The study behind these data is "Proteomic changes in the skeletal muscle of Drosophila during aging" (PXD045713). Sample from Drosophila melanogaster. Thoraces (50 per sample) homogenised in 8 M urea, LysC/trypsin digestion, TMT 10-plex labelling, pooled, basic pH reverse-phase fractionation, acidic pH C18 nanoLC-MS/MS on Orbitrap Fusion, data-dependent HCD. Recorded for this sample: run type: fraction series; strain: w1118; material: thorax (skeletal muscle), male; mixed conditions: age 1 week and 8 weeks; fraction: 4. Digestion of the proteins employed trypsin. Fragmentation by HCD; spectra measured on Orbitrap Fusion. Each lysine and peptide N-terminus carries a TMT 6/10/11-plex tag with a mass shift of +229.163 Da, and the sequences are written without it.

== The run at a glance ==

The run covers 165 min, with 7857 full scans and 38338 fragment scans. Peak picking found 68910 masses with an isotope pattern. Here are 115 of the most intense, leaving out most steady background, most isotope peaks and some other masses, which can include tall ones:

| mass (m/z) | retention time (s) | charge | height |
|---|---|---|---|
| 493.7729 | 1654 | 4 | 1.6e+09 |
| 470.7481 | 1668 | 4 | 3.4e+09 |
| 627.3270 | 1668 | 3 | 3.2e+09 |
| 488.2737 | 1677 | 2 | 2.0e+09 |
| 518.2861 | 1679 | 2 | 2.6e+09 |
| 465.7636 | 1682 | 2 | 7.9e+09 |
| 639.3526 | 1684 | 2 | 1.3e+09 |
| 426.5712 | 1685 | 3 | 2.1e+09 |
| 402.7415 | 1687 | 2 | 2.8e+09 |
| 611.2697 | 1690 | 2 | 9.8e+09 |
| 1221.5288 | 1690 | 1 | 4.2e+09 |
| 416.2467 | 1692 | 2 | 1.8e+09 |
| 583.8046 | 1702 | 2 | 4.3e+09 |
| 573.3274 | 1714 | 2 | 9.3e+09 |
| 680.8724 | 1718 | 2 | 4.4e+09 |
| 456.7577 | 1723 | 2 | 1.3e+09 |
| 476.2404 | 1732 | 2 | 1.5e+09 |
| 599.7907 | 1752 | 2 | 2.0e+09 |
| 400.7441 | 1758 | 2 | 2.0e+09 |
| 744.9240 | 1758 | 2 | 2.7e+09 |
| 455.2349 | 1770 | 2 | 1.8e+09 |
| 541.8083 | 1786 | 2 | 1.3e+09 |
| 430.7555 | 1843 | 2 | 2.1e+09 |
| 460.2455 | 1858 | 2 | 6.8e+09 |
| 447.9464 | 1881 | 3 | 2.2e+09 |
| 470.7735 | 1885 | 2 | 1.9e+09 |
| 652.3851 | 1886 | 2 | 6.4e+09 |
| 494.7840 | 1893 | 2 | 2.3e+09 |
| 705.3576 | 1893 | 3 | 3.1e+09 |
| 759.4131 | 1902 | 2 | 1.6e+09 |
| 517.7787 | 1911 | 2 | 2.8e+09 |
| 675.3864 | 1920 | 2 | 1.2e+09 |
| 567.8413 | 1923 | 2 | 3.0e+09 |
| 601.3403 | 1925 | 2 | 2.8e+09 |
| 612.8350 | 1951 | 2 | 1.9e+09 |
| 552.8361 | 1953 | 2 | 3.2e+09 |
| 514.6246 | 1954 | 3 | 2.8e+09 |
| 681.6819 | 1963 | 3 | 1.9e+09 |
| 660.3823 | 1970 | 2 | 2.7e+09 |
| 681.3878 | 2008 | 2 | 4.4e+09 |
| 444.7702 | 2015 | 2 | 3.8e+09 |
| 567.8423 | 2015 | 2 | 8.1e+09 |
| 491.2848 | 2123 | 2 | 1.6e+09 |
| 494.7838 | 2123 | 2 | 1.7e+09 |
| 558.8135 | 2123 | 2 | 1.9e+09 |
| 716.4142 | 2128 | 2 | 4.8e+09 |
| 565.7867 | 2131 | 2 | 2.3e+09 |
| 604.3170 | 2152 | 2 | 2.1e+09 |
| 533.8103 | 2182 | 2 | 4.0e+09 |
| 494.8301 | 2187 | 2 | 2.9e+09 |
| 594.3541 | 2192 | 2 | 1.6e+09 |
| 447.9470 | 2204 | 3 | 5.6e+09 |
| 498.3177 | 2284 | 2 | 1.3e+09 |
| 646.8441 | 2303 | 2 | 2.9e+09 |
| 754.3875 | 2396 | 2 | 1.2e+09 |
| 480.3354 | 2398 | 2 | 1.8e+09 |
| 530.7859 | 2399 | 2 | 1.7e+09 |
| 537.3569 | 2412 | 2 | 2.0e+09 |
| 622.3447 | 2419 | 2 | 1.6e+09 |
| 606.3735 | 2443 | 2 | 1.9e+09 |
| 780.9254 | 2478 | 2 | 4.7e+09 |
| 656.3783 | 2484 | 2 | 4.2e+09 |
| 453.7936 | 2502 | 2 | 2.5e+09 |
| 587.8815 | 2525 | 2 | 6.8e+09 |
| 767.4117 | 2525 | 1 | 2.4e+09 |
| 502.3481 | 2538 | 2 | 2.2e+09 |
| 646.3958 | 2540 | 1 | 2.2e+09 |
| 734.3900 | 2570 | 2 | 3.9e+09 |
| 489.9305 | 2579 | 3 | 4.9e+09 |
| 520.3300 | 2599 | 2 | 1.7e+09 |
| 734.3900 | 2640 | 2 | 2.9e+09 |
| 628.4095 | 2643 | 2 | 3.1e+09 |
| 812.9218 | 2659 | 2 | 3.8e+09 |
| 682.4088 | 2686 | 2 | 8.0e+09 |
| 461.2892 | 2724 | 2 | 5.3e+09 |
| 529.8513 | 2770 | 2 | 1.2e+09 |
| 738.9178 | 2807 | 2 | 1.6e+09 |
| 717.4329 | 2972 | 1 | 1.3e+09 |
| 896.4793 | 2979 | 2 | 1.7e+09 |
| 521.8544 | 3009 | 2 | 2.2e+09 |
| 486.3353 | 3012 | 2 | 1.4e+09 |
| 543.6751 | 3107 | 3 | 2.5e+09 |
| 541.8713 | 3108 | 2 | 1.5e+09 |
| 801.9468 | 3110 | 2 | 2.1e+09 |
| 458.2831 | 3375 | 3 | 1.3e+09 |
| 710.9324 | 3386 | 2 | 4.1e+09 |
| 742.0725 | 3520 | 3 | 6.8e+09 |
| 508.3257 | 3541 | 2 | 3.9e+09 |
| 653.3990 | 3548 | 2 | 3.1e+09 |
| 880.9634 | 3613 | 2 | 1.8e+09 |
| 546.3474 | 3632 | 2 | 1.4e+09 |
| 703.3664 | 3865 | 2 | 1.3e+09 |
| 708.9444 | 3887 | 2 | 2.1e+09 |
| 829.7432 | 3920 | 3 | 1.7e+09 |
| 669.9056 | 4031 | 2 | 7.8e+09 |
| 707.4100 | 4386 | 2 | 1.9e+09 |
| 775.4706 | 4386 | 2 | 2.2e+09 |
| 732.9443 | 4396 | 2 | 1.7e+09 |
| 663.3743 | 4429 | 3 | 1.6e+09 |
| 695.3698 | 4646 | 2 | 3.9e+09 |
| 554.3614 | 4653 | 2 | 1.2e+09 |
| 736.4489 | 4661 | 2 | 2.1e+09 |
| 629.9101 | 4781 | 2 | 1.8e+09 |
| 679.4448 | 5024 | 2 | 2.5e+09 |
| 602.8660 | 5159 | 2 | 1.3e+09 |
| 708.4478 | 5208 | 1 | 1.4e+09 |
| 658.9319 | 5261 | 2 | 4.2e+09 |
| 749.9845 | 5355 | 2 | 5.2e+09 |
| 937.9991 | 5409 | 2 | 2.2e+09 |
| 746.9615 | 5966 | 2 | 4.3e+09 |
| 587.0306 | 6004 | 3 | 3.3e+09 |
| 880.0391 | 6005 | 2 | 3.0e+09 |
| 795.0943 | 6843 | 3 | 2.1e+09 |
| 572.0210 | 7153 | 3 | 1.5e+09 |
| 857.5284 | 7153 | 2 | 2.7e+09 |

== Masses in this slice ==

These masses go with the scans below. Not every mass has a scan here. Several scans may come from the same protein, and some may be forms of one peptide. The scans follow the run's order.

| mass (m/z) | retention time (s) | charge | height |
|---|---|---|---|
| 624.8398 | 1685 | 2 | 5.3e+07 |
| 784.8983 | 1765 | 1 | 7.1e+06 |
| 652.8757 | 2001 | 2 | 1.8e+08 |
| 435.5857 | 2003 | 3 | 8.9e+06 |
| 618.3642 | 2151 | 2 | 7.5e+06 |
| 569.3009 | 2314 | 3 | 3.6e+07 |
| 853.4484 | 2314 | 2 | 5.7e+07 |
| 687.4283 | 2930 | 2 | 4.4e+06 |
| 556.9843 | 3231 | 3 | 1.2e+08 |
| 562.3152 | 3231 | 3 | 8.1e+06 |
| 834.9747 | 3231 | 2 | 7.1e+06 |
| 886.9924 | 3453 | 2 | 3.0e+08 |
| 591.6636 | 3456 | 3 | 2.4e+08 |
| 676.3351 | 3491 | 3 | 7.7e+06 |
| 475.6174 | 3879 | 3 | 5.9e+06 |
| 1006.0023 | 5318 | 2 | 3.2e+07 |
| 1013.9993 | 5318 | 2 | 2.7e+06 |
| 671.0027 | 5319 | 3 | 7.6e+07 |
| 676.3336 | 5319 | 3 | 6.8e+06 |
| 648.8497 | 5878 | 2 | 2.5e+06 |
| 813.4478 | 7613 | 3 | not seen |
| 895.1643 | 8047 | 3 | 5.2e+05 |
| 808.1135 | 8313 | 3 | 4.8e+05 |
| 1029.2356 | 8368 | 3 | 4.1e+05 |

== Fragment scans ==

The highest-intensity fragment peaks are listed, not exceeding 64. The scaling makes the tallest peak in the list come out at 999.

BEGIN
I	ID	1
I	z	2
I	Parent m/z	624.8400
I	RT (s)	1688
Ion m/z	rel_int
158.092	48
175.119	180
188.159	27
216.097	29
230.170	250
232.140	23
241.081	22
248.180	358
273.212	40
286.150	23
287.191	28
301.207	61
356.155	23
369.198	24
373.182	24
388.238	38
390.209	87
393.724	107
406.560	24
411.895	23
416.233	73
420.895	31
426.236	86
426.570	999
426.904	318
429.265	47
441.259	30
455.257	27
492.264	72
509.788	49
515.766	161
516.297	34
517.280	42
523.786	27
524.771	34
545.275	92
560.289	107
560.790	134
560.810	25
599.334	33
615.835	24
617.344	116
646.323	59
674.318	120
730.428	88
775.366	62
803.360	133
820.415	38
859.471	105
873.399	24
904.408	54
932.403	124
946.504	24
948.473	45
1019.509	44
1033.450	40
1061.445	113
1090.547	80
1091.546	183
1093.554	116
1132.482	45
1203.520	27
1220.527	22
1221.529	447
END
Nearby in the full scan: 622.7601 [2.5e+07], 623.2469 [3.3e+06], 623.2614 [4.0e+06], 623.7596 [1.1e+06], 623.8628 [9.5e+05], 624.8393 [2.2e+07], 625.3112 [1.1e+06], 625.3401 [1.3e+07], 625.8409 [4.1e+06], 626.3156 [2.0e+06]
Fragment assignments: 230.170 = cleaved tag | 175.119 = y1 | 617.344 = b4 | 859.471 = b6 | 730.428 = b5 | 390.209 = y3 | 301.207 = b1 | 158.092 = y1-NH3 | 429.265 = b2 | 948.473 = y8 | 273.212 = a1 | 820.415 = y7 | 516.297 = b3 | 599.334 = b4-H2O | 946.504 = b7 | 373.182 = y3-NH3 | 615.835 = p-H2O++ | 286.150 = y2-NH3
ID: AQSTLESQR [confident, 99%]

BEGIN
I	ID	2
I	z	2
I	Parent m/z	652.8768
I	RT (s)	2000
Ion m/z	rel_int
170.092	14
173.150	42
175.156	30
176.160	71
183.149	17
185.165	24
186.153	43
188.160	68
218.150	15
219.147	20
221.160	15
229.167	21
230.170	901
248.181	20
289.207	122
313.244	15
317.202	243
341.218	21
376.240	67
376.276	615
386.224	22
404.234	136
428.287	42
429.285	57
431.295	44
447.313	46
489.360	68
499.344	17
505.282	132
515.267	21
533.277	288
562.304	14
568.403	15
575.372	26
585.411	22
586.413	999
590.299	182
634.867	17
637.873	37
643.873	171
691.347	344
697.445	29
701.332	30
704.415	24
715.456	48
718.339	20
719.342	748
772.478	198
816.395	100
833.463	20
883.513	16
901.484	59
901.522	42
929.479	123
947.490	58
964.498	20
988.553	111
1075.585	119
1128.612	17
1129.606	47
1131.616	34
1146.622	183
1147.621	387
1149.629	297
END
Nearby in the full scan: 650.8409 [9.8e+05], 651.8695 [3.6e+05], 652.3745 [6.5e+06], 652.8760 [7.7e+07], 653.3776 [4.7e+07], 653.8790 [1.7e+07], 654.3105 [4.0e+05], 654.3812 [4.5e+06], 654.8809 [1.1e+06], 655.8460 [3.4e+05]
Fragment assignments: 586.413 = y3 | 230.170 = cleaved tag | 719.342 = b5 | 376.276 = y1 | 691.347 = a5 | 533.277 = b3 | 317.202 = b1 | 772.478 = y5 | 590.299 = b4 | 643.873 = p-H2O++ | 404.234 = b2 | 505.282 = a3 | 929.479 = b7 | 289.207 = a1 | 988.553 = y7 | 816.395 = b6 | 489.360 = y2 | 376.240 = a2 | 901.484 = a7 | 715.456 = y4 | 901.522 = y6 | 701.332 = b5-H2O | 697.445 = y4-H2O | 386.224 = b2-H2O | 515.267 = b3-H2O | 883.513 = y6-H2O | 568.403 = y3-H2O | 562.304 = a4
ID: SSEGEPLK [confident, 99%]

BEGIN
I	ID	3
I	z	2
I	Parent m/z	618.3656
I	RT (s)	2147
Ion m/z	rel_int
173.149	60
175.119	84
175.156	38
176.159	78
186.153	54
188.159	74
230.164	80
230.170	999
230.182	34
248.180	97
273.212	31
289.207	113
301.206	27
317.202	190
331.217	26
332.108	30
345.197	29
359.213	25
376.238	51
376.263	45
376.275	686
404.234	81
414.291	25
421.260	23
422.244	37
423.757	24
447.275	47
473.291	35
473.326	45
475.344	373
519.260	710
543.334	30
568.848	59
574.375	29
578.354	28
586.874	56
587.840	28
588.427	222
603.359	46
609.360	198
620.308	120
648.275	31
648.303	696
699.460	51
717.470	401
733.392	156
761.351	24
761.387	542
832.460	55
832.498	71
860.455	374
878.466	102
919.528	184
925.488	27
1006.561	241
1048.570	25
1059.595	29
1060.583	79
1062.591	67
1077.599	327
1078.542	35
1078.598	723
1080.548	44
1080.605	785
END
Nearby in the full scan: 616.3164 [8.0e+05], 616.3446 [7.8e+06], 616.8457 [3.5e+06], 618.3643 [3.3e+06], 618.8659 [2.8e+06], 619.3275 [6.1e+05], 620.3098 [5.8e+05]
Fragment assignments: 230.170 = cleaved tag | 519.260 = b3 | 648.303 = b4 | 376.275 = y1 | 761.387 = b5 | 717.470 = y4 | 860.455 = b6 | 475.344 = y2 | 588.427 = y3 | 609.360 = p-H2O++ | 317.202 = b1 | 919.528 = y6 | 733.392 = a5 | 620.308 = a4 | 289.207 = a1 | 404.234 = b2 | 832.498 = y5 | 832.460 = a6 | 376.238 = a2 | 699.460 = y4-H2O | 332.108 = int. SDE
ID: SSDEIVK [confident, 99%]

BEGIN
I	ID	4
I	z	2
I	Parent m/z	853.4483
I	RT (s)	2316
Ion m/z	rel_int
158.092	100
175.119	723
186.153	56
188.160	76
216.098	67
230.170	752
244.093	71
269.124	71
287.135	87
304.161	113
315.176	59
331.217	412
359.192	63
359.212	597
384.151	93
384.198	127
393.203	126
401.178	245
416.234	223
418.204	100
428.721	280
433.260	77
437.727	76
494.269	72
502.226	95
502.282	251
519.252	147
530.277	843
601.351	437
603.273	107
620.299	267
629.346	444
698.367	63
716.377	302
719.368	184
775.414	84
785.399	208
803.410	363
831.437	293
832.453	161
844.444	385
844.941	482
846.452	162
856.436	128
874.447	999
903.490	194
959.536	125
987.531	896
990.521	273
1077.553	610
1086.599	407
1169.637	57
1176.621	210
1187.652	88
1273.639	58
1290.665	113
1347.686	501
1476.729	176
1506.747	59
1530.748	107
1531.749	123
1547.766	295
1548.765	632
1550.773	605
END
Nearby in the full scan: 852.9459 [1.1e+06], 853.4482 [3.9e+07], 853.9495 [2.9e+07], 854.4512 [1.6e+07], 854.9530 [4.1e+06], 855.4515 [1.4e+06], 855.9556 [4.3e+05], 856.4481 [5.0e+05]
Fragment assignments: 874.447 = b7 | 987.531 = b8 | 530.277 = b3 | 230.170 = cleaved tag | 175.119 = y1 | 1077.553 = y10 | 359.212 = b1 | 1347.686 = y13 | 844.941 = p-NH3++ | 629.346 = b4 | 601.351 = a4 | 331.217 = a1 | 1086.599 = b9 | 844.444 = p-H2O++ | 803.410 = b6 | 716.377 = b5 | 990.521 = y9 | 620.299 = y5 | 502.282 = a3 | 401.178 = y3-NH3 | 416.234 = b2 | 1176.621 = y11 | 785.399 = b6-H2O | 903.490 = y8 | 719.368 = y6 | 846.452 = a7 | 832.453 = y7 | 519.252 = y4 | 856.436 = b7-H2O | 959.536 = a8 | 1290.665 = y12 | 304.161 = y2 | 603.273 = y5-NH3 | 158.092 = y1-NH3 | 418.204 = y3 | 502.226 = y4-NH3 | 1187.652 = b10 | 287.135 = y2-NH3 | 775.414 = a6 | 244.093 = int. NE | 216.098 = int. TN | 698.367 = b5-H2O | 359.192 = int. SSAL | 1273.639 = y12-NH3 | 1169.637 = b10-H2O
ID: EGNVSSALVTTNER [confident, 99%]

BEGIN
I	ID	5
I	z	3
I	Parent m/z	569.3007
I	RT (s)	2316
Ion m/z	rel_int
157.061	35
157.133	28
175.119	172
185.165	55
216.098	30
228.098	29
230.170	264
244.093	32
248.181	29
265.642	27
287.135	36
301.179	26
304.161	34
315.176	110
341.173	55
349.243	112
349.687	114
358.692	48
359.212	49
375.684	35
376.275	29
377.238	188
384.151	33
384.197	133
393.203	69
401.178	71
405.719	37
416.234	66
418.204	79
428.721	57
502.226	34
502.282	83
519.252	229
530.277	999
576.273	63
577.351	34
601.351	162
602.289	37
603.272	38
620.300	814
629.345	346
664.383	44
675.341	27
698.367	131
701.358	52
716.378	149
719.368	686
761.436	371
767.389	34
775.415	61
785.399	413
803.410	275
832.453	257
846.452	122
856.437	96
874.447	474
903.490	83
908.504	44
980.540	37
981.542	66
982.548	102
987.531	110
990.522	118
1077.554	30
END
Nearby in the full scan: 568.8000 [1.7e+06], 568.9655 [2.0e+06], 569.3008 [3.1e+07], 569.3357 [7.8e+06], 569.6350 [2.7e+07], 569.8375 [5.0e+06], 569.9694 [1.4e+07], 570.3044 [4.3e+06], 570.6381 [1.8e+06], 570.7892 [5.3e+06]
Same neutral mass as scan 4, at another charge and at about the same time. The peaks in common include scan 4's y3, y4, y5, y6, y7, y8, y9 and y10.
Fragment assignments: 530.277 = b3 | 620.300 = y5 | 719.368 = y6 | 874.447 = b7 | 785.399 = b6-H2O | 629.345 = b4 | 803.410 = b6 | 230.170 = cleaved tag | 832.453 = y7 | 519.252 = y4 | 175.119 = y1 | 601.351 = a4 | 716.378 = b5 | 698.367 = b5-H2O | 846.452 = a7 | 990.522 = y9 | 987.531 = b8 | 856.437 = b7-H2O | 502.282 = a3 | 903.490 = y8 | 418.204 = y3 | 401.178 = y3-NH3 | 416.234 = b2 | 775.415 = a6 | 701.358 = y6-H2O | 359.212 = b1 | 603.272 = y5-NH3 | 602.289 = y5-H2O | 287.135 = y2-NH3 | 304.161 = y2 | 502.226 = y4-NH3 | 244.093 = int. NE | 1077.554 = y10 | 216.098 = int. TN
ID: EGNVSSALVTTNER [confident, 99%]

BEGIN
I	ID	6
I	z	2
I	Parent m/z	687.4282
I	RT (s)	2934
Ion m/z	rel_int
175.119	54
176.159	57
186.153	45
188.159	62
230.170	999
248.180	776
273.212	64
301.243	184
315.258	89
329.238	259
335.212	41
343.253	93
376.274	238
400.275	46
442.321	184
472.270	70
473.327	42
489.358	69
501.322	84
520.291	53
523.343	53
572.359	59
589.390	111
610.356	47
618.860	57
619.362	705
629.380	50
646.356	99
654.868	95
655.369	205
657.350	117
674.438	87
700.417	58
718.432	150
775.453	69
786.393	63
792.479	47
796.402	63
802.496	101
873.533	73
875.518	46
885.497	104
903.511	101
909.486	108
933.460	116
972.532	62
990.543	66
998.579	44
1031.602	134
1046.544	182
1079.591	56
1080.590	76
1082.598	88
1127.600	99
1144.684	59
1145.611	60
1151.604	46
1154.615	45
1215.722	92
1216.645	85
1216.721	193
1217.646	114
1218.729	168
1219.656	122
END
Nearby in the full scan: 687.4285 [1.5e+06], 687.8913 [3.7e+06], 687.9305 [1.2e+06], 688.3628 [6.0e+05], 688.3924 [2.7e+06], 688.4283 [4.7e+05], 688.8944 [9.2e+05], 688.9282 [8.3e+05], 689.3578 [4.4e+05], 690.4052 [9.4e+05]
Fragment assignments: 230.170 = cleaved tag | 376.274 = y1 | 1031.602 = y9 | 885.497 = b8 | 802.496 = y6 | 343.253 = b1 | 315.258 = a1 | 674.438 = y4 | 501.322 = b3 | 873.533 = y7 | 489.358 = y2 | 572.359 = b4 | 700.417 = b6 | 629.380 = b5 | 400.275 = b2 | 998.579 = b9 | 473.327 = a3
ID: LGTAGAGQLK [confident, 99%]

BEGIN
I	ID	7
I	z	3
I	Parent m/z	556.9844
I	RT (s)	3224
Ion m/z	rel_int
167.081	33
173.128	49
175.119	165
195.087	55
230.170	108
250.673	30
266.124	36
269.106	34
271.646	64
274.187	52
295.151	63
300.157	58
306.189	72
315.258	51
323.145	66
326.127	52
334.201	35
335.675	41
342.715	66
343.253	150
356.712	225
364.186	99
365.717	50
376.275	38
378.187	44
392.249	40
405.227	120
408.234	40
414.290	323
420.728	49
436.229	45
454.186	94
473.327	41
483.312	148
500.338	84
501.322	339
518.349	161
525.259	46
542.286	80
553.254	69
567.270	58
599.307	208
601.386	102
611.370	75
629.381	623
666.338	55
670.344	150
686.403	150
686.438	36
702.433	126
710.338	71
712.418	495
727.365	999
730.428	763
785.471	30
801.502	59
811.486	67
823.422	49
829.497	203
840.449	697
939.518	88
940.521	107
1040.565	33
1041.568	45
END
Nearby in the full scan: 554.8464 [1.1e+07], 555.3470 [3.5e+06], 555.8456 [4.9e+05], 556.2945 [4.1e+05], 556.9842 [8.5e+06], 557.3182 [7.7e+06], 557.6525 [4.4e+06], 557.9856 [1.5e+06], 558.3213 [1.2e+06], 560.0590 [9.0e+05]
Fragment assignments: 727.365 = y7 | 730.428 = b5 | 840.449 = y8 | 629.381 = b4 | 712.418 = b5-H2O | 501.322 = b3 | 414.290 = b2 | 599.307 = y5 | 829.497 = b6 | 175.119 = y1 | 343.253 = b1 | 670.344 = y6 | 483.312 = b3-H2O | 702.433 = a5 | 405.227 = y3 | 230.170 = cleaved tag | 601.386 = a4 | 364.186 = y7++ | 939.518 = y9 | 542.286 = y4 | 611.370 = b4-H2O | 710.338 = y7-NH3 | 811.486 = b6-H2O | 323.145 = int. GAGH | 271.646 = y4++ | 801.502 = a6 | 300.157 = y5++ | 195.087 = int. GH | 274.187 = y2 | 326.127 = int. GHM | 315.258 = a1 | 823.422 = y8-NH3 | 420.728 = y8++ | 525.259 = y4-NH3 | 473.327 = a3 | 335.675 = y6++ | 266.124 = int. AGH | 269.106 = int. HM | 1040.565 = y10
ID: LASQTVLGAGHMVR [confident, 99%]

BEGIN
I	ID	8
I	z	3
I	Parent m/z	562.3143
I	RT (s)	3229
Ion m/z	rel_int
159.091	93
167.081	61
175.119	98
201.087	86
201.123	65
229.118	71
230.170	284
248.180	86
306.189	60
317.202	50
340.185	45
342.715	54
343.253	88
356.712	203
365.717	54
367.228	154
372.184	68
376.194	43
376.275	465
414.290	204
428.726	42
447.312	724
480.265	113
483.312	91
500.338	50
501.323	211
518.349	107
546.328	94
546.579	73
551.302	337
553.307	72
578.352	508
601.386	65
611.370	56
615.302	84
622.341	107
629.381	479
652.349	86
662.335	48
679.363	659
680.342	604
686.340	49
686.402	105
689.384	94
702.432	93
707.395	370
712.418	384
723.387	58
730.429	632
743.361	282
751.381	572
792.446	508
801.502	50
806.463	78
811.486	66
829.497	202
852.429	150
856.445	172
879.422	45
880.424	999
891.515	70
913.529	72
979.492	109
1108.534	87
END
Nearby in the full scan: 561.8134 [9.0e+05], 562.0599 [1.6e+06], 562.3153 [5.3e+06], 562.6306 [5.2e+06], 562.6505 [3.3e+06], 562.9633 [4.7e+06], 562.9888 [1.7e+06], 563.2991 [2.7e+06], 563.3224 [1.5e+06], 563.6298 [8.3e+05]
Against scan 7, this peptide measures about 15.99 Da heavier. Shared peaks include that scan's b1, b2, b3, b4, b5, b6 and y1. Moved by the same mass, divided by the ion's charge: that scan's y5 to 615.302, y6 to 686.340, y7 to 743.361, y7++ to 372.184, y8 to 856.445.
Fragment assignments: 679.363 = y7-CH4SO | 730.429 = b5 | 792.446 = y8-CH4SO | 629.381 = b4 | 712.418 = b5-H2O | 551.302 = y5-CH4SO | 230.170 = cleaved tag | 743.361 = y7 | 501.323 = b3 | 414.290 = b2 | 829.497 = b6 | 856.445 = y8 | 622.341 = y6-CH4SO | 175.119 = y1 | 702.432 = a5 | 483.312 = b3-H2O | 343.253 = b1 | 615.302 = y5 | 891.515 = y9-CH4SO | 372.184 = y7++ | 811.486 = b6-H2O | 601.386 = a4 | 611.370 = b4-H2O | 801.502 = a6 | 686.340 = y6 | 340.185 = y7-CH4SO++ | 428.726 = y8++
ID: LASQTVLGAGHM(ox)VR [confident, 99%]

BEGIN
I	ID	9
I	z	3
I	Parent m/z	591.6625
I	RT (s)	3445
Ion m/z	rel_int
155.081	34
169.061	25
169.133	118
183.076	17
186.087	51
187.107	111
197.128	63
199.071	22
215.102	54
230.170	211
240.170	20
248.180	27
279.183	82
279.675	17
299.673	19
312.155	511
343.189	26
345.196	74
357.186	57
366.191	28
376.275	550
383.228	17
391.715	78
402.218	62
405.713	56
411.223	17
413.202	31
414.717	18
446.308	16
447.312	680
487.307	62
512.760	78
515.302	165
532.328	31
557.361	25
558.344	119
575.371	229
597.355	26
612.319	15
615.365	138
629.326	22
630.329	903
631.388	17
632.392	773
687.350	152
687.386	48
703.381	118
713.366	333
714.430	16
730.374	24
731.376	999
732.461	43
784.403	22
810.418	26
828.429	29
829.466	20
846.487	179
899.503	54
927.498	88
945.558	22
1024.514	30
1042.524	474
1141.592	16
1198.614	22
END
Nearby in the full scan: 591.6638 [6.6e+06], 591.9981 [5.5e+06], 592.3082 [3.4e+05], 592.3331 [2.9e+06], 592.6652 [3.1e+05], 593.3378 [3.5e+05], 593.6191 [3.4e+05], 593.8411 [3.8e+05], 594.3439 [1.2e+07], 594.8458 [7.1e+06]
Fragment assignments: 731.376 = b5 | 630.329 = b4 | 632.392 = y4 | 447.312 = y2 | 376.275 = y1 | 312.155 = int. PVD | 1042.524 = b8 | 713.366 = b5-H2O | 575.371 = y3 | 230.170 = cleaved tag | 846.487 = y6 | 515.302 = b3 | 615.365 = y4-NH3 | 558.344 = y3-NH3 | 703.381 = a5 | 169.133 = int. PV-CO | 187.107 = int. VD-CO | 927.498 = b7 | 345.196 = b1 | 197.128 = int. PV | 487.307 = a3 | 402.218 = b2 | 899.503 = a7 | 215.102 = int. VD | 186.087 = int. GQ | 413.202 = int. DTPV | 1024.514 = b8-H2O | 828.429 = b6 | 810.418 = b6-H2O | 557.361 = y3-H2O | 945.558 = y7 | 1198.614 = b10 | 829.466 = y6-NH3 | 411.223 = int. PVDV | 279.675 = y3-NH3++ | 714.430 = y5-NH3 | 1141.592 = b9 | 612.319 = b4-H2O
ID: DGLDTPVDVGQAK [confident, 99%]

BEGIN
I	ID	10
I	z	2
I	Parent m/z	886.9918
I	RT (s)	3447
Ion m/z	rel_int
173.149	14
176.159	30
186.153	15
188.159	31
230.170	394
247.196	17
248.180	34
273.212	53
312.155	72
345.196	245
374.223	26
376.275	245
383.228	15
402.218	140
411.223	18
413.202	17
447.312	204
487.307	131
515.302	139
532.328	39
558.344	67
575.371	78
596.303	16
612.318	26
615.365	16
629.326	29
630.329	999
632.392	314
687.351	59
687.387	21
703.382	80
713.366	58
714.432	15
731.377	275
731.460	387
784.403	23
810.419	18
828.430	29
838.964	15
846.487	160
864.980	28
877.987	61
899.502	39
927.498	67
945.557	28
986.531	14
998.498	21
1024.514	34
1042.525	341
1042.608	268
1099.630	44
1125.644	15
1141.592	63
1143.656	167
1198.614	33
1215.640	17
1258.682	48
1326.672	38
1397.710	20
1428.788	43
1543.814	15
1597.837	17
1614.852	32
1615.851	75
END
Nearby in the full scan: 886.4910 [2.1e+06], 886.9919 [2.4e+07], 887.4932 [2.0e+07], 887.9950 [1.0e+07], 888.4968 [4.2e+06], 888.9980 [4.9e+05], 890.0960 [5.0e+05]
The same neutral mass as scan 9, in a different charge state and at about the same time. Recurring here: scan 9's b9, b10, y1, y2, y3, y4, y6 and y7.
Fragment assignments: 630.329 = b4 | 230.170 = cleaved tag | 731.460 = y5 | 1042.525 = b8 | 632.392 = y4 | 731.377 = b5 | 1042.608 = y8 | 345.196 = b1 | 376.275 = y1 | 447.312 = y2 | 1143.656 = y9 | 846.487 = y6 | 402.218 = b2 | 515.302 = b3 | 487.307 = a3 | 703.382 = a5 | 575.371 = y3 | 312.155 = int. PVD | 927.498 = b7 | 558.344 = y3-NH3 | 1141.592 = b9 | 877.987 = p-H2O++ | 713.366 = b5-H2O | 1258.682 = y10 | 1428.788 = y12 | 899.502 = a7 | 1326.672 = b11 | 1024.514 = b8-H2O | 1198.614 = b10 | 828.430 = b6 | 945.557 = y7 | 374.223 = a2 | 612.318 = b4-H2O | 1397.710 = b12 | 810.419 = b6-H2O | 411.223 = int. PVDV | 413.202 = int. DTPV | 615.365 = y4-NH3 | 596.303 = int. PVDVGQ | 714.432 = y5-NH3 | 1125.644 = y9-H2O
ID: DGLDTPVDVGQAK [confident, 99%]

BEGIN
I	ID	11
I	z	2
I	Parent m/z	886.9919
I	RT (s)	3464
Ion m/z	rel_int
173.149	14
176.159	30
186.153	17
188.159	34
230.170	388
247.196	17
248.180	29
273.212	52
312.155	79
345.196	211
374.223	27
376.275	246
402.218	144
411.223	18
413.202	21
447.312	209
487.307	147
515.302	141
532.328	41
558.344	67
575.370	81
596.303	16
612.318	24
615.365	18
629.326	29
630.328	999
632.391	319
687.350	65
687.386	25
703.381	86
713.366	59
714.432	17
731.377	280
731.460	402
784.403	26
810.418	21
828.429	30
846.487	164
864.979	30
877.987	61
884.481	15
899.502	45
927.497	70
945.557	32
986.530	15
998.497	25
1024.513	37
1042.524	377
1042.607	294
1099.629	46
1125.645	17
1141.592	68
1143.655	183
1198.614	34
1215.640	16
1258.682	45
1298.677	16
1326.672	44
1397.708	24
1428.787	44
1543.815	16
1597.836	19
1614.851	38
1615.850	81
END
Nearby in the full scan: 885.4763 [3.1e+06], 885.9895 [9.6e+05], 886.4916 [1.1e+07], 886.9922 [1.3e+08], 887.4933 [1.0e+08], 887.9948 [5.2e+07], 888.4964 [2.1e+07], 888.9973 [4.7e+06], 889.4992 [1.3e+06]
Same precursor as scan 10 and at about the same time. Recurring here: scan 10's y4, y5, y6, y7, y8, y9, y10 and y12.
Fragment assignments: 630.328 = b4 | 731.460 = y5 | 230.170 = cleaved tag | 1042.524 = b8 | 632.391 = y4 | 1042.607 = y8 | 731.377 = b5 | 376.275 = y1 | 345.196 = b1 | 447.312 = y2 | 1143.655 = y9 | 846.487 = y6 | 487.307 = a3 | 402.218 = b2 | 515.302 = b3 | 703.381 = a5 | 575.370 = y3 | 312.155 = int. PVD | 927.497 = b7 | 1141.592 = b9 | 558.344 = y3-NH3 | 877.987 = p-H2O++ | 713.366 = b5-H2O | 1258.682 = y10 | 899.502 = a7 | 1428.787 = y12 | 1326.672 = b11 | 1024.513 = b8-H2O | 1198.614 = b10 | 945.557 = y7 | 828.429 = b6 | 374.223 = a2 | 612.318 = b4-H2O | 1397.708 = b12 | 810.418 = b6-H2O | 413.202 = int. DTPV | 411.223 = int. PVDV | 615.365 = y4-NH3 | 714.432 = y5-NH3 | 1125.645 = y9-H2O | 1298.677 = a11 | 596.303 = int. PVDVGQ
ID: DGLDTPVDVGQAK [confident, 99%]

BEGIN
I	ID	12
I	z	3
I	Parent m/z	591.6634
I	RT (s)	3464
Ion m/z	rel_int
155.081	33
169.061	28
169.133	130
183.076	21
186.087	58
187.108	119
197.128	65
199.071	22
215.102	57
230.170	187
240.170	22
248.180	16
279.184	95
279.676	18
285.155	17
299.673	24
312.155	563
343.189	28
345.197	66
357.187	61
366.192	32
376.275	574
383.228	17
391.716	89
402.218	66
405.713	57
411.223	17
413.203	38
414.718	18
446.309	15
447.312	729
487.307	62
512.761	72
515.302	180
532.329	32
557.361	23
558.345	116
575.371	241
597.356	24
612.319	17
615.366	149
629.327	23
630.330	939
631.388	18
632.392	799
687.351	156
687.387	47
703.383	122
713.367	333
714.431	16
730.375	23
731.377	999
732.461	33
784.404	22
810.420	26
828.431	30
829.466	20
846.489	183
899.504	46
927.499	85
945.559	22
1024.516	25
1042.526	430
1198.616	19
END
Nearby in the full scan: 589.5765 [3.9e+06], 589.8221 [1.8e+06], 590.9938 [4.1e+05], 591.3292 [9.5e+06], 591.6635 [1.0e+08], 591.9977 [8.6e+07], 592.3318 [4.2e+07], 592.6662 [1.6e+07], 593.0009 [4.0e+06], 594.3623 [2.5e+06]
Same neutral mass as scan 10, in a different charge state and at about the same time. Shared peaks include scan 10's b8, b10, y1, y2, y3, y4, y6 and y7.
Fragment assignments: 731.377 = b5 | 630.330 = b4 | 632.392 = y4 | 447.312 = y2 | 376.275 = y1 | 312.155 = int. PVD | 1042.526 = b8 | 713.367 = b5-H2O | 575.371 = y3 | 230.170 = cleaved tag | 846.489 = y6 | 515.302 = b3 | 615.366 = y4-NH3 | 169.133 = int. PV-CO | 703.383 = a5 | 187.108 = int. VD-CO | 558.345 = y3-NH3 | 927.499 = b7 | 345.197 = b1 | 402.218 = b2 | 197.128 = int. PV | 487.307 = a3 | 186.087 = int. GQ | 215.102 = int. VD | 899.504 = a7 | 413.203 = int. DTPV | 828.431 = b6 | 810.420 = b6-H2O | 1024.516 = b8-H2O | 557.361 = y3-H2O | 945.559 = y7 | 829.466 = y6-NH3 | 1198.616 = b10 | 279.676 = y3-NH3++ | 612.319 = b4-H2O | 285.155 = int. VGQ | 411.223 = int. PVDV | 714.431 = y5-NH3
ID: DGLDTPVDVGQAK [confident, 99%]

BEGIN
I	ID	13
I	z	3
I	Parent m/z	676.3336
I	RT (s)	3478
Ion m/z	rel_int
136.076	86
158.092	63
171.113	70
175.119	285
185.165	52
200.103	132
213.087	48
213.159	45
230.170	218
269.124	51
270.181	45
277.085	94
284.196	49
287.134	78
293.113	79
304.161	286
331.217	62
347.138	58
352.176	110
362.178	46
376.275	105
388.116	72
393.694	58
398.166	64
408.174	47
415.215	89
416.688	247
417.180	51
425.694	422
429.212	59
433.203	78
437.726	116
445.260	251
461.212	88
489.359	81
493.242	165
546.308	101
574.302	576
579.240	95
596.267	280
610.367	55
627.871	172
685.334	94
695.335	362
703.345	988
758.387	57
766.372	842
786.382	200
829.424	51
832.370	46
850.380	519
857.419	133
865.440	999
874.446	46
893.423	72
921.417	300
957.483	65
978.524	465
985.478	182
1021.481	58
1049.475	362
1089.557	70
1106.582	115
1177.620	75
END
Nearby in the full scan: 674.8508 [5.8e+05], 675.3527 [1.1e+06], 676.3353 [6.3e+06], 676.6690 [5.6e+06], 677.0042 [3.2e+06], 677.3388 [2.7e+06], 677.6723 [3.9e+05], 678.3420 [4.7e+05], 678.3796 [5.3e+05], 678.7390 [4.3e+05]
Fragment assignments: 865.440 = y7 | 703.345 = b4 | 766.372 = y6 | 574.302 = b3 | 850.380 = b5 | 978.524 = y8 | 695.335 = y5 | 1049.475 = b7 | 921.417 = b6 | 304.161 = y2 | 175.119 = y1 | 596.267 = y4 | 445.260 = b2 | 230.170 = cleaved tag | 786.382 = b5-CH4SO | 985.478 = b7-CH4SO | 857.419 = b6-CH4SO | 200.103 = int. AQ | 1106.582 = y9 | 546.308 = a3 | 579.240 = y4-NH3 | 685.334 = b4-H2O | 277.085 = int. EM(ox) | 136.076 = imm(Y) | 293.113 = int. YE | 287.134 = y2-NH3 | 433.203 = y3 | 1177.620 = y10 | 893.423 = a6 | 171.113 = int. VA | 1089.557 = y9-NH3 | 158.092 = y1-NH3 | 331.217 = b1 | 347.138 = int. M(ox)AQ | 1021.481 = a7 | 185.165 = int. IV-CO | 284.196 = int. IVA | 832.370 = b5-H2O | 213.159 = int. IV | 270.181 = int. VAV
ID: TNEEM(ox)AQIVAVYEER [confident, 99%]

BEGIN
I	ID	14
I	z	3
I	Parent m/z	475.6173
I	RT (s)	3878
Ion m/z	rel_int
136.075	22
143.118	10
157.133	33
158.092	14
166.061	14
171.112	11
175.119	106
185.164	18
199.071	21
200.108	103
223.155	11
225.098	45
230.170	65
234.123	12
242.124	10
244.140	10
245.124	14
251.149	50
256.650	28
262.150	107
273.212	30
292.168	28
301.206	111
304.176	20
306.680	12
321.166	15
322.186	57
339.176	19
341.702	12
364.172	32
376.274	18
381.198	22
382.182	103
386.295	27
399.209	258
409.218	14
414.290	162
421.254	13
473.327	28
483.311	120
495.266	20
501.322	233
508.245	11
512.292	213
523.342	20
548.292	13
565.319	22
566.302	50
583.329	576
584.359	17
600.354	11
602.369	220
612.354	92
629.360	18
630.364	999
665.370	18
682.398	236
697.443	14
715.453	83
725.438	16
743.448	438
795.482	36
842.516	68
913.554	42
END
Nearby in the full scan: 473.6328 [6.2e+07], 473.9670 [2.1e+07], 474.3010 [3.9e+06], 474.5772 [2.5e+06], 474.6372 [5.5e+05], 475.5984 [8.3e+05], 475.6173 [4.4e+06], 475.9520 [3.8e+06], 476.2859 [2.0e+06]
Fragment assignments: 630.364 = b4 | 583.329 = y5 | 743.448 = b5 | 399.209 = y3 | 682.398 = y6 | 501.322 = b3 | 602.369 = a4 | 512.292 = y4 | 414.290 = b2 | 483.311 = b3-H2O | 301.206 = b1 | 262.150 = y2 | 175.119 = y1 | 382.182 = y3-NH3 | 200.108 = y3++ | 612.354 = b4-H2O | 715.453 = a5 | 842.516 = b6 | 230.170 = cleaved tag | 322.186 = int. AIH | 251.149 = int. IH | 566.302 = y5-NH3 | 225.098 = int. HS | 913.554 = b7 | 795.482 = y7 | 273.212 = a1 | 473.327 = a3 | 256.650 = y4++ | 292.168 = y5++ | 386.295 = a2 | 565.319 = y5-H2O | 381.198 = y3-H2O | 495.266 = y4-NH3 | 665.370 = y6-NH3 | 725.438 = b5-H2O | 245.124 = y2-NH3 | 158.092 = y1-NH3 | 409.218 = int. AIHS | 421.254 = int. VAIH | 341.702 = y6++ | 223.155 = int. IH-CO | 171.112 = int. VA | 244.140 = y2-H2O | 143.118 = int. VA-CO
ID: ALSELVAIHSR [confident, 99%]

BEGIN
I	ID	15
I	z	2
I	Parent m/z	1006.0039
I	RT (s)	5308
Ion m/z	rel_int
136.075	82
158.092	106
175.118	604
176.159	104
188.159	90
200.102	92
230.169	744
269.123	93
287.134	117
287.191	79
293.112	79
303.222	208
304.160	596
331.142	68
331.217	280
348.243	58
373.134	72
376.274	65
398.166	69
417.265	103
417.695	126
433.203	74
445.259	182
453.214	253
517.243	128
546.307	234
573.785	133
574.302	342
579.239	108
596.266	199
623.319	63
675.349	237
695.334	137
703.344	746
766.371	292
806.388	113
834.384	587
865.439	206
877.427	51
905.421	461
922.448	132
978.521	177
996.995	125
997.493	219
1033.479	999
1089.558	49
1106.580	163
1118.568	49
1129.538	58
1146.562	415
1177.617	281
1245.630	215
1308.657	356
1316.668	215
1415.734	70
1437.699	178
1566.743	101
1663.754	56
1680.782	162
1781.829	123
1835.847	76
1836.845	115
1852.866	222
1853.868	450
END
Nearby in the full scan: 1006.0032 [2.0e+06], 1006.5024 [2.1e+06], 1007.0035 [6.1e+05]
Relative to scan 13, this peptide measures about 15.99 Da lighter. Recurring here: scan 13's y3, y4, y5, y6, y7, y8, y9 and y10. Moved by the same mass: scan 13's b5 to 834.384, b6 to 905.421, b7 to 1033.479.
Fragment assignments: 1033.479 = b7 | 703.344 = b4 | 230.169 = cleaved tag | 175.118 = y1 | 304.160 = y2 | 834.384 = b5 | 905.421 = b6 | 1146.562 = b8 | 1308.657 = y11 | 574.302 = b3 | 766.371 = y6 | 1177.617 = y10 | 331.217 = b1 | 675.349 = a4 | 546.307 = a3 | 997.493 = p-NH3++ | 1316.668 = b10 | 1245.630 = b9 | 303.222 = a1 | 865.439 = y7 | 596.266 = y4 | 445.259 = b2 | 1437.699 = y12 | 978.521 = y8 | 1106.580 = y9 | 1680.782 = y14 | 695.334 = y5 | 996.995 = p-H2O++ | 287.134 = y2-NH3 | 806.388 = a5 | 579.239 = y4-NH3 | 158.092 = y1-NH3 | 417.265 = a2 | 1566.743 = y13 | 200.102 = int. AQ | 136.075 = imm(Y) | 293.112 = int. YE | 433.203 = y3 | 373.134 = int. NEE | 1415.734 = b11 | 331.142 = int. MAQ | 1129.538 = b8-NH3 | 1663.754 = y14-NH3 | 877.427 = a6 | 1089.558 = y9-NH3 | 1118.568 = a8
ID: TNEEMAQIVAVYEER [confident, 99%]

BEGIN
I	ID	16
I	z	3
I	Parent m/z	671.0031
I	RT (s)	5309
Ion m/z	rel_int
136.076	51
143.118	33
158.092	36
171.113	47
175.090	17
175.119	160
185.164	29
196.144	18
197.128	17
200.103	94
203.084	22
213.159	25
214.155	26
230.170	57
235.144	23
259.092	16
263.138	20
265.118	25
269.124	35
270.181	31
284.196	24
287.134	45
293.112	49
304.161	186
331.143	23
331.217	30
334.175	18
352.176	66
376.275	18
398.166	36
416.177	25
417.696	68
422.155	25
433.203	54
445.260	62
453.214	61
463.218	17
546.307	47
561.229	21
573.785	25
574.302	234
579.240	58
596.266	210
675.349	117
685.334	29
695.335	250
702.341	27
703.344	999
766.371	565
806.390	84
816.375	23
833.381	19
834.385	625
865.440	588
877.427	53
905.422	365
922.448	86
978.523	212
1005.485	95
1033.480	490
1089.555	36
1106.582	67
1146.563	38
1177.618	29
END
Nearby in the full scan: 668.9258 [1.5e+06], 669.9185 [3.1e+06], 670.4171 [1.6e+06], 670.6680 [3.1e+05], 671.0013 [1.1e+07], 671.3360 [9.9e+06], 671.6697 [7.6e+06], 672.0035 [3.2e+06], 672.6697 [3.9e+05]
Same neutral mass as scan 15, in a different charge state and at about the same time. The peaks in common include that scan's y3, y4, y5, y6, y7, y8, y9 and y10.
Fragment assignments: 703.344 = b4 | 834.385 = b5 | 865.440 = y7 | 766.371 = y6 | 1033.480 = b7 | 905.422 = b6 | 695.335 = y5 | 574.302 = b3 | 978.523 = y8 | 596.266 = y4 | 304.161 = y2 | 175.119 = y1 | 675.349 = a4 | 1005.485 = a7 | 200.103 = int. AQ | 806.390 = a5 | 1106.582 = y9 | 445.260 = b2 | 579.240 = y4-NH3 | 230.170 = cleaved tag | 433.203 = y3 | 877.427 = a6 | 136.076 = imm(Y) | 293.112 = int. YE | 546.307 = a3 | 171.113 = int. VA | 287.134 = y2-NH3 | 1146.563 = b8 | 1089.555 = y9-NH3 | 158.092 = y1-NH3 | 143.118 = int. VA-CO | 270.181 = int. VAV | 331.217 = b1 | 185.164 = int. IV-CO | 1177.618 = y10 | 685.334 = b4-H2O | 213.159 = int. IV | 265.118 = int. YE-CO | 416.177 = y3-NH3 | 422.155 = int. YEE | 284.196 = int. IVA | 331.143 = int. MAQ | 235.144 = int. VY-CO | 816.375 = b5-H2O | 203.084 = int. MA | 263.138 = int. VY | 334.175 = int. AVY | 175.090 = int. MA-CO | 463.218 = int. AVYE | 259.092 = int. EE
ID: TNEEMAQIVAVYEER [confident, 99%]

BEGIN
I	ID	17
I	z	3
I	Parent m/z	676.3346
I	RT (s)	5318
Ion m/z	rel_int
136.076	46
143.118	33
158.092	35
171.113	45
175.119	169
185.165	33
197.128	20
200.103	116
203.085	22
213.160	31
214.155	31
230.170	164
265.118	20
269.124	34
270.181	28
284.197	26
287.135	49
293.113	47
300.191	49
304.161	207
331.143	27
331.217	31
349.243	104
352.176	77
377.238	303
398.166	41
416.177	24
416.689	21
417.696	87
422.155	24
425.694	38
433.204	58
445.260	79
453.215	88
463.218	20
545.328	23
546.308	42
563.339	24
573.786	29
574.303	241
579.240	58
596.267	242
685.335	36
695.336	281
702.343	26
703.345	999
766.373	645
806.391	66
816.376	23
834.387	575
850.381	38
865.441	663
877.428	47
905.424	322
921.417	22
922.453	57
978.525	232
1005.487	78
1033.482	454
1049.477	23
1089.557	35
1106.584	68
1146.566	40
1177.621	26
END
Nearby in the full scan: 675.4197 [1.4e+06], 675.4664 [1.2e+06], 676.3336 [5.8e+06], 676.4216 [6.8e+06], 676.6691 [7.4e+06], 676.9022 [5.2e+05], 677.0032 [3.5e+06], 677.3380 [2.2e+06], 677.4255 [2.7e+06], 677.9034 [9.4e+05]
The same precursor as scan 13, but 31 min later. Recurring here: that scan's y3, y4, y5, y6, y7, y8, y9 and y10.
Fragment assignments: 703.345 = b4 | 865.441 = y7 | 766.373 = y6 | 695.336 = y5 | 596.267 = y4 | 574.303 = b3 | 978.525 = y8 | 304.161 = y2 | 175.119 = y1 | 230.170 = cleaved tag | 200.103 = int. AQ | 445.260 = b2 | 1106.584 = y9 | 433.204 = y3 | 579.240 = y4-NH3 | 287.135 = y2-NH3 | 293.113 = int. YE | 136.076 = imm(Y) | 171.113 = int. VA | 546.308 = a3 | 850.381 = b5 | 685.335 = b4-H2O | 1089.557 = y9-NH3 | 158.092 = y1-NH3 | 185.165 = int. IV-CO | 143.118 = int. VA-CO | 331.217 = b1 | 213.160 = int. IV | 270.181 = int. VAV | 284.197 = int. IVA | 1177.621 = y10 | 422.155 = int. YEE | 416.177 = y3-NH3 | 1049.477 = b7 | 921.417 = b6 | 463.218 = int. AVYE | 265.118 = int. YE-CO
ID: TNEEM(ox)AQIVAVYEER [confident, 99%]

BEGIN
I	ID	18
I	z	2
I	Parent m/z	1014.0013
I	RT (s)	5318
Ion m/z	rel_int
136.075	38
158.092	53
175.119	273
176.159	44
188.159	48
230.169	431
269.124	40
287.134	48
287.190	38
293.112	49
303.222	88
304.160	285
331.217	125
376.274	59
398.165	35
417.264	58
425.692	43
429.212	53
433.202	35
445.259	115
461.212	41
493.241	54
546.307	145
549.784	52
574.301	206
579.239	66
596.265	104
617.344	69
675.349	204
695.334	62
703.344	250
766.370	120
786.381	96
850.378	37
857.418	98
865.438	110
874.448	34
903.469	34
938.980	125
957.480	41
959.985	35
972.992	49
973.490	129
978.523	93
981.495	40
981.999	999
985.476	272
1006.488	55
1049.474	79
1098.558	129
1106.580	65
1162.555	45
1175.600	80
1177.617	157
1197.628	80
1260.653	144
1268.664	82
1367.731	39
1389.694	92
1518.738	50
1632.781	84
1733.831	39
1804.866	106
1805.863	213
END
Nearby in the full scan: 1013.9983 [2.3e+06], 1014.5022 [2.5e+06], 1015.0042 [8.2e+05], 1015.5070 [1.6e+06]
The same neutral mass as scan 17, at another charge and at about the same time. Recurring here: scan 17's y3, y4, y5, y6, y7, y8, y9 and y10.
Fragment assignments: 981.999 = p-CH4SO++ | 230.169 = cleaved tag | 304.160 = y2 | 175.119 = y1 | 985.476 = b7-CH4SO | 703.344 = b4 | 574.301 = b3 | 675.349 = a4 | 1177.617 = y10 | 546.307 = a3 | 1260.653 = y11-CH4SO | 1098.558 = b8-CH4SO | 331.217 = b1 | 766.370 = y6 | 445.259 = b2 | 865.438 = y7 | 596.265 = y4 | 857.418 = b6-CH4SO | 786.381 = b5-CH4SO | 978.523 = y8 | 1389.694 = y12-CH4SO | 303.222 = a1 | 1632.781 = y14-CH4SO | 1268.664 = b10-CH4SO | 1197.628 = b9-CH4SO | 1049.474 = b7 | 579.239 = y4-NH3 | 1106.580 = y9 | 695.334 = y5 | 417.264 = a2 | 158.092 = y1-NH3 | 1518.738 = y13-CH4SO | 287.134 = y2-NH3 | 1162.555 = b8 | 1367.731 = b11-CH4SO | 136.075 = imm(Y) | 850.378 = b5 | 433.202 = y3
ID: TNEEM(ox)AQIVAVYEER [confident, 99%]

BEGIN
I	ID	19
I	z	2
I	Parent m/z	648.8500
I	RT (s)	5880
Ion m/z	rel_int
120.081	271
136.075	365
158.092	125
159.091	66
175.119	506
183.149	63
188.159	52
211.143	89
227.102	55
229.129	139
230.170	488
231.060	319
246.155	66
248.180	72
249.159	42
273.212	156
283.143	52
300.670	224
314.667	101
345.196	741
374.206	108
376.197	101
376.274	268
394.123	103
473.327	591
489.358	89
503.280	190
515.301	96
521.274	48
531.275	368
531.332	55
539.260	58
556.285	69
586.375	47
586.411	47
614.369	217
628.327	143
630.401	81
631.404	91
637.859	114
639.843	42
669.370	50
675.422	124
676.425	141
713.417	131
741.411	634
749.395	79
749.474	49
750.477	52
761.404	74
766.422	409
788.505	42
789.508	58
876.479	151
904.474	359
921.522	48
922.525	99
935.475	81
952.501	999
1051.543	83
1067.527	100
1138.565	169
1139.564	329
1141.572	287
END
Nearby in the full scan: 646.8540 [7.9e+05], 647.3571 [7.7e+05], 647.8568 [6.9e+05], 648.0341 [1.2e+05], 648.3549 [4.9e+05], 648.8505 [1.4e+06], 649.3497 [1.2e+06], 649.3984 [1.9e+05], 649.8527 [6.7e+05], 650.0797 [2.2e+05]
Fragment assignments: 952.501 = y7 | 345.196 = b1 | 741.411 = b4 | 175.119 = y1 | 230.170 = cleaved tag | 766.422 = y6 | 531.275 = b2 | 136.075 = imm(Y) | 904.474 = b5 | 120.081 = imm(F) | 503.280 = a2 | 876.479 = a5 | 628.327 = b3 | 229.129 = y2-NH3 | 713.417 = a4 | 158.092 = y1-NH3 | 374.206 = int. PLY | 376.197 = y3-NH3 | 211.143 = int. PL | 1051.543 = b6 | 935.475 = y7-NH3 | 749.395 = y6-NH3 | 556.285 = y4 | 246.155 = y2 | 159.091 = imm(W) | 183.149 = int. PL-CO | 539.260 = y4-NH3 | 669.370 = y5 | 521.274 = int. PLYF | 639.843 = p-H2O++
ID: DWPLYFAR [confident, 99%]

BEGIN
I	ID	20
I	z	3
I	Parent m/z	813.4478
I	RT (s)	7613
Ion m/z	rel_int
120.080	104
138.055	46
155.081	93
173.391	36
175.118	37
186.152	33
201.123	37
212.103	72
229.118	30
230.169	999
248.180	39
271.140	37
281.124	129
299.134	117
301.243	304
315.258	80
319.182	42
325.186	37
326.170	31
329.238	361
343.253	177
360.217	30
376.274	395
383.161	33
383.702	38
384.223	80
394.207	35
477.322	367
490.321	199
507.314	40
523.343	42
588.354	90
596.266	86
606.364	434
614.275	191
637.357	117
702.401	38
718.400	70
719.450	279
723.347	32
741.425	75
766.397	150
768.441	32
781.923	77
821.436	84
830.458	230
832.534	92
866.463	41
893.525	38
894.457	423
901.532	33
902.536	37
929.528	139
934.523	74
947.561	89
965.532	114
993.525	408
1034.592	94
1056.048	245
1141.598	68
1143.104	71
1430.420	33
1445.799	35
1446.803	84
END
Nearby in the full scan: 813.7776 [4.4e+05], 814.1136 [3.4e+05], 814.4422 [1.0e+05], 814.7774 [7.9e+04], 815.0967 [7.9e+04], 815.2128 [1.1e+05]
Fragment assignments: 230.169 = cleaved tag | 606.364 = y3 | 894.457 = b5 | 993.525 = b6 | 376.274 = y1 | 477.322 = y2 | 719.450 = y4 | 830.458 = b5-CH4SO | 490.321 = b2 | 343.253 = b1 | 766.397 = b4 | 929.528 = b6-CH4SO | 299.134 = int. PGGS | 637.357 = b3 | 965.532 = a6 | 120.080 = imm(F) | 1034.592 = y7 | 155.081 = int. PG | 832.534 = y5 | 588.354 = y3-H2O | 947.561 = y6 | 315.258 = a1 | 212.103 = int. PGG | 866.463 = a5 | 702.401 = b4-CH4SO | 325.186 = int. QVP | 201.123 = int. SL | 1445.799 = y12 | 229.118 = int. DL
ID: IFM(ox)EQVPGGSLSDLLETK [confident, 99%]

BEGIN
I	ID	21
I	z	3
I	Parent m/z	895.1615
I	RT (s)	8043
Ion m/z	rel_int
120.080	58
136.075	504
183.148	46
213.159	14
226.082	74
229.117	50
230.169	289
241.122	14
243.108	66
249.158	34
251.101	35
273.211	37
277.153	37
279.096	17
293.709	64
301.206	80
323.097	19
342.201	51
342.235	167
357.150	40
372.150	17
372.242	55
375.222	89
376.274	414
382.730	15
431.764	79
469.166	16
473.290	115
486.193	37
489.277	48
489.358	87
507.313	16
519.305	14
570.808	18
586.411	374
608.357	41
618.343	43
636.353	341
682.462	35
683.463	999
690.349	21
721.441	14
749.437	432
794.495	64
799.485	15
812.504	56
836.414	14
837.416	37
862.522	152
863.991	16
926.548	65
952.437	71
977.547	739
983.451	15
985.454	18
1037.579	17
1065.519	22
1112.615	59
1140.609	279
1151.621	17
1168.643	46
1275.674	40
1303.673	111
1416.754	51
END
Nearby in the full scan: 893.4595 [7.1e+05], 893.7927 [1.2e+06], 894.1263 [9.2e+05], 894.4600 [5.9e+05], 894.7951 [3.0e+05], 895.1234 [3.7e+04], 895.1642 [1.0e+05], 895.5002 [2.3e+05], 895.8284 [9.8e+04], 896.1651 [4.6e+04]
Fragment assignments: 683.463 = y4 | 977.547 = b7 | 136.075 = imm(Y) | 749.437 = b5 | 376.274 = y1 | 586.411 = y3 | 636.353 = b4 | 230.169 = cleaved tag | 1140.609 = b8 | 342.235 = y4++ | 862.522 = b6 | 473.290 = b3 | 1303.673 = b9 | 489.358 = y2 | 301.206 = b1 | 243.108 = int. NQ | 926.548 = y6 | 293.709 = y3++ | 794.495 = y5-H2O | 1112.615 = a8 | 812.504 = y5 | 372.242 = b2 | 1416.754 = b10 | 342.201 = int. LLD | 229.117 = int. LD | 1168.643 = y8 | 618.343 = b4-H2O | 608.357 = a4 | 1275.674 = a9 | 357.150 = int. NQN | 277.153 = int. YL | 486.193 = int. NQNE | 273.211 = a1 | 251.101 = int. DY-CO | 249.158 = int. YL-CO | 1037.579 = y7-NH3 | 372.150 = int. QNE | 1151.621 = y8-NH3 | 279.096 = int. DY | 213.159 = int. LV | 721.441 = a5
ID: AATYLLDYYLVNQNEPPIK [confident, 99%]

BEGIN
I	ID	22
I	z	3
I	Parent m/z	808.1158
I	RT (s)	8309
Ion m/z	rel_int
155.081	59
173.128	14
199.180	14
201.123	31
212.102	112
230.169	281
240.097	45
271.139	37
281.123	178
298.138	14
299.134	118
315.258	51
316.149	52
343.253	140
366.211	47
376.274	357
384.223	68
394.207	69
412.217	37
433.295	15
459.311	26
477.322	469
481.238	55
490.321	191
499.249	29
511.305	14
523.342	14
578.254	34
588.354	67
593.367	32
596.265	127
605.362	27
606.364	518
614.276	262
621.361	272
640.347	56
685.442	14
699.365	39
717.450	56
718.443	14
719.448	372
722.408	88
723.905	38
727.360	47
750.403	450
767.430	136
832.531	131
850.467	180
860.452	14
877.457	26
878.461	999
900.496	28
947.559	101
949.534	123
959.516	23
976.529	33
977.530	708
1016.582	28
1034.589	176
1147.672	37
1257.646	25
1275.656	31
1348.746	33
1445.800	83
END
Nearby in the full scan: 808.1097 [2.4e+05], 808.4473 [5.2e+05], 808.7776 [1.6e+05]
Compared with scan 20, the neutral mass is about 16.00 Da lighter. Shared peaks include scan 20's y1, y2, y3, y4, y5, y6, y7 and y12. Shifted by that mass: that scan's b3 to 621.361, b4 to 750.403, b5 to 878.461, b6 to 977.530.
Fragment assignments: 878.461 = b5 | 977.530 = b6 | 606.364 = y3 | 477.322 = y2 | 750.403 = b4 | 719.448 = y4 | 376.274 = y1 | 230.169 = cleaved tag | 621.361 = b3 | 490.321 = b2 | 850.467 = a5 | 1034.589 = y7 | 343.253 = b1 | 832.531 = y5 | 949.534 = a6 | 299.134 = int. PGGS | 212.102 = int. PGG | 947.559 = y6 | 722.408 = a4 | 1445.800 = y12 | 588.354 = y3-H2O | 155.081 = int. PG | 316.149 = int. LSD | 315.258 = a1 | 1147.672 = y8 | 412.217 = int. PGGSL | 1348.746 = y11 | 593.367 = a3 | 201.123 = int. SL | 1275.656 = b10 | 499.249 = int. PGGSLS | 1016.582 = y7-H2O | 459.311 = y2-H2O | 1257.646 = b10-H2O | 959.516 = b6-H2O | 298.138 = int. LSD-H2O | 173.128 = int. SL-CO | 860.452 = b5-H2O
ID: IFMEQVPGGSLSDLLETK [confident, 99%]

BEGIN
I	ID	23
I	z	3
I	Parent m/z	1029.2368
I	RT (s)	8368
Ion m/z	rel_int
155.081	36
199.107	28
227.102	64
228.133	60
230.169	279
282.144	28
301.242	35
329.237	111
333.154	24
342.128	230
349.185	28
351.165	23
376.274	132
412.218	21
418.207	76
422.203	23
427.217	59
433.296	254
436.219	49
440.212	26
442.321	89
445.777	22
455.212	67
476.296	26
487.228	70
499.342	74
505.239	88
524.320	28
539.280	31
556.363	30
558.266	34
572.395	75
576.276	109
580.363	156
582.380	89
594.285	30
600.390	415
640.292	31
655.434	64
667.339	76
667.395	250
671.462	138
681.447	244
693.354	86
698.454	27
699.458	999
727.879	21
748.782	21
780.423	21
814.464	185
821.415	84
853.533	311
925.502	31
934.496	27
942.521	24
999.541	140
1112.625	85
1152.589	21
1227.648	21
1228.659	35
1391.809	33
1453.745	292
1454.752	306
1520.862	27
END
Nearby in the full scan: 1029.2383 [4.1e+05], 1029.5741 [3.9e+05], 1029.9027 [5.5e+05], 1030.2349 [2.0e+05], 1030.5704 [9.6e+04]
Fragment assignments: 699.458 = b5 | 600.390 = b4 | 853.533 = b7 | 1454.752 = y11 iso1 | 1453.745 = y11 | 230.169 = cleaved tag | 433.296 = y2 | 667.395 = y4 | 681.447 = b5-H2O | 342.128 = int. PED | 814.464 = y5 | 580.363 = y3 | 999.541 = y7 | 671.462 = a5 | 376.274 = y1 | 329.237 = b1 | 582.380 = b4-H2O | 442.321 = b2 | 1112.625 = y8 | 572.395 = a4 | 499.342 = b3 | 455.212 = int. LPED | 227.102 = int. PE | 228.133 = int. VQ | 436.219 = int. PGPPS | 155.081 = int. PG | 301.242 = a1 | 1391.809 = b13 | 640.292 = int. PEDLGQ | 925.502 = y6-NH3 | 539.280 = int. PPSSAV | 282.144 = int. PPS | 199.107 = int. PE-CO | 349.185 = int. PGPP | 440.212 = int. PPSSA | 942.521 = y6 | 333.154 = int. GQF | 1227.648 = y9
ID: VLGTVPGPPSSAVQLPEDLGQFSFGK [confident, 99%]

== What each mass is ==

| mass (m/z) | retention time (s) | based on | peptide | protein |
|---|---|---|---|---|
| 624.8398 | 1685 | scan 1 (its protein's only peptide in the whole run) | AQSTLESQR | scb (rests on one peptide) |
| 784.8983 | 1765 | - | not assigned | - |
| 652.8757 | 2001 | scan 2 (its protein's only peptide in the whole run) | SSEGEPLK | Marc (rests on one peptide) |
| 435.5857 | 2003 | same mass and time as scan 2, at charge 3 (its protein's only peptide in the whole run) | SSEGEPLK | Marc (rests on one peptide) |
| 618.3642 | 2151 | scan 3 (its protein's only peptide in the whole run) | SSDEIVK | 18S rRNA aminocarboxypropyltransferase (Q9VFA0) (rests on one peptide) |
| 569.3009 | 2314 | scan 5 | EGNVSSALVTTNER | Uncharacterized protein, isoform A (Q8IPV3) |
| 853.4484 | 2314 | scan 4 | EGNVSSALVTTNER | Uncharacterized protein, isoform A (Q8IPV3) |
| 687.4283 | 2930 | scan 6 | LGTAGAGQLK | Uncharacterized protein, isoform A (Q8IPV3) |
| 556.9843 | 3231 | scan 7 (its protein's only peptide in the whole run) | LASQTVLGAGHMVR | P5cr-2 (rests on one peptide) |
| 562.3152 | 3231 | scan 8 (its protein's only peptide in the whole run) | LASQTVLGAGHM(ox)VR | P5cr-2 (rests on one peptide) |
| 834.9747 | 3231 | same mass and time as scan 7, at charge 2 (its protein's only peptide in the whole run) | LASQTVLGAGHMVR | P5cr-2 (rests on one peptide) |
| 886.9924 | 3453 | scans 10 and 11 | DGLDTPVDVGQAK | AnxB10 |
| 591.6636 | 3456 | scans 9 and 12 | DGLDTPVDVGQAK | AnxB10 |
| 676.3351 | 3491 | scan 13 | TNEEM(ox)AQIVAVYEER | AnxB10 |
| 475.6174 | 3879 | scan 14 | ALSELVAIHSR | l(3)80Fj |
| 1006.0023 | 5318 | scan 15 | TNEEMAQIVAVYEER | AnxB10 |
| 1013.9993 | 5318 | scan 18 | TNEEM(ox)AQIVAVYEER | AnxB10 |
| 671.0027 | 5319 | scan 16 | TNEEMAQIVAVYEER | AnxB10 |
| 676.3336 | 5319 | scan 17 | TNEEM(ox)AQIVAVYEER | AnxB10 |
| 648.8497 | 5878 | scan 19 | DWPLYFAR | Myo10A |
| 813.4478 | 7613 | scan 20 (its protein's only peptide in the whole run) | IFM(ox)EQVPGGSLSDLLETK | Pk92B-RC (rests on one peptide) |
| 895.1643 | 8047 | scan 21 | AATYLLDYYLVNQNEPPIK | l(3)80Fj |
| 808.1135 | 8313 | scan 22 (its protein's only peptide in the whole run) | IFMEQVPGGSLSDLLETK | Pk92B-RC (rests on one peptide) |
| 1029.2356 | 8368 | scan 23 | VLGTVPGPPSSAVQLPEDLGQFSFGK | Myo10A |

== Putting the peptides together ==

- Scans 4, 5 and 6: 2 peptides of Uncharacterized protein, isoform A (Dmel\CG3164, Q8IPV3). These scans cover residues 16-25 and 379-392 of its 699 residues.
- Scans 9, 10, 11, 12, 13, 15, 16, 17 and 18: 2 peptides of Annexin B10 (AnxB10, P22465). These scans cover residues 118-132 and 162-174 of its 321 residues.
- Scans 14 and 21: 2 peptides of Lethal (3) 80Fj, isoform A (l(3)80Fj, Q7PLL6). These scans cover residues 2329-2339 and 2489-2507 of its 2630 residues.
- Scans 19 and 23: 2 peptides of Myosin 10A, isoform D (Myo10A, Q0KHU0). These scans cover residues 976-1001 and 2342-2349 of its 3145 residues.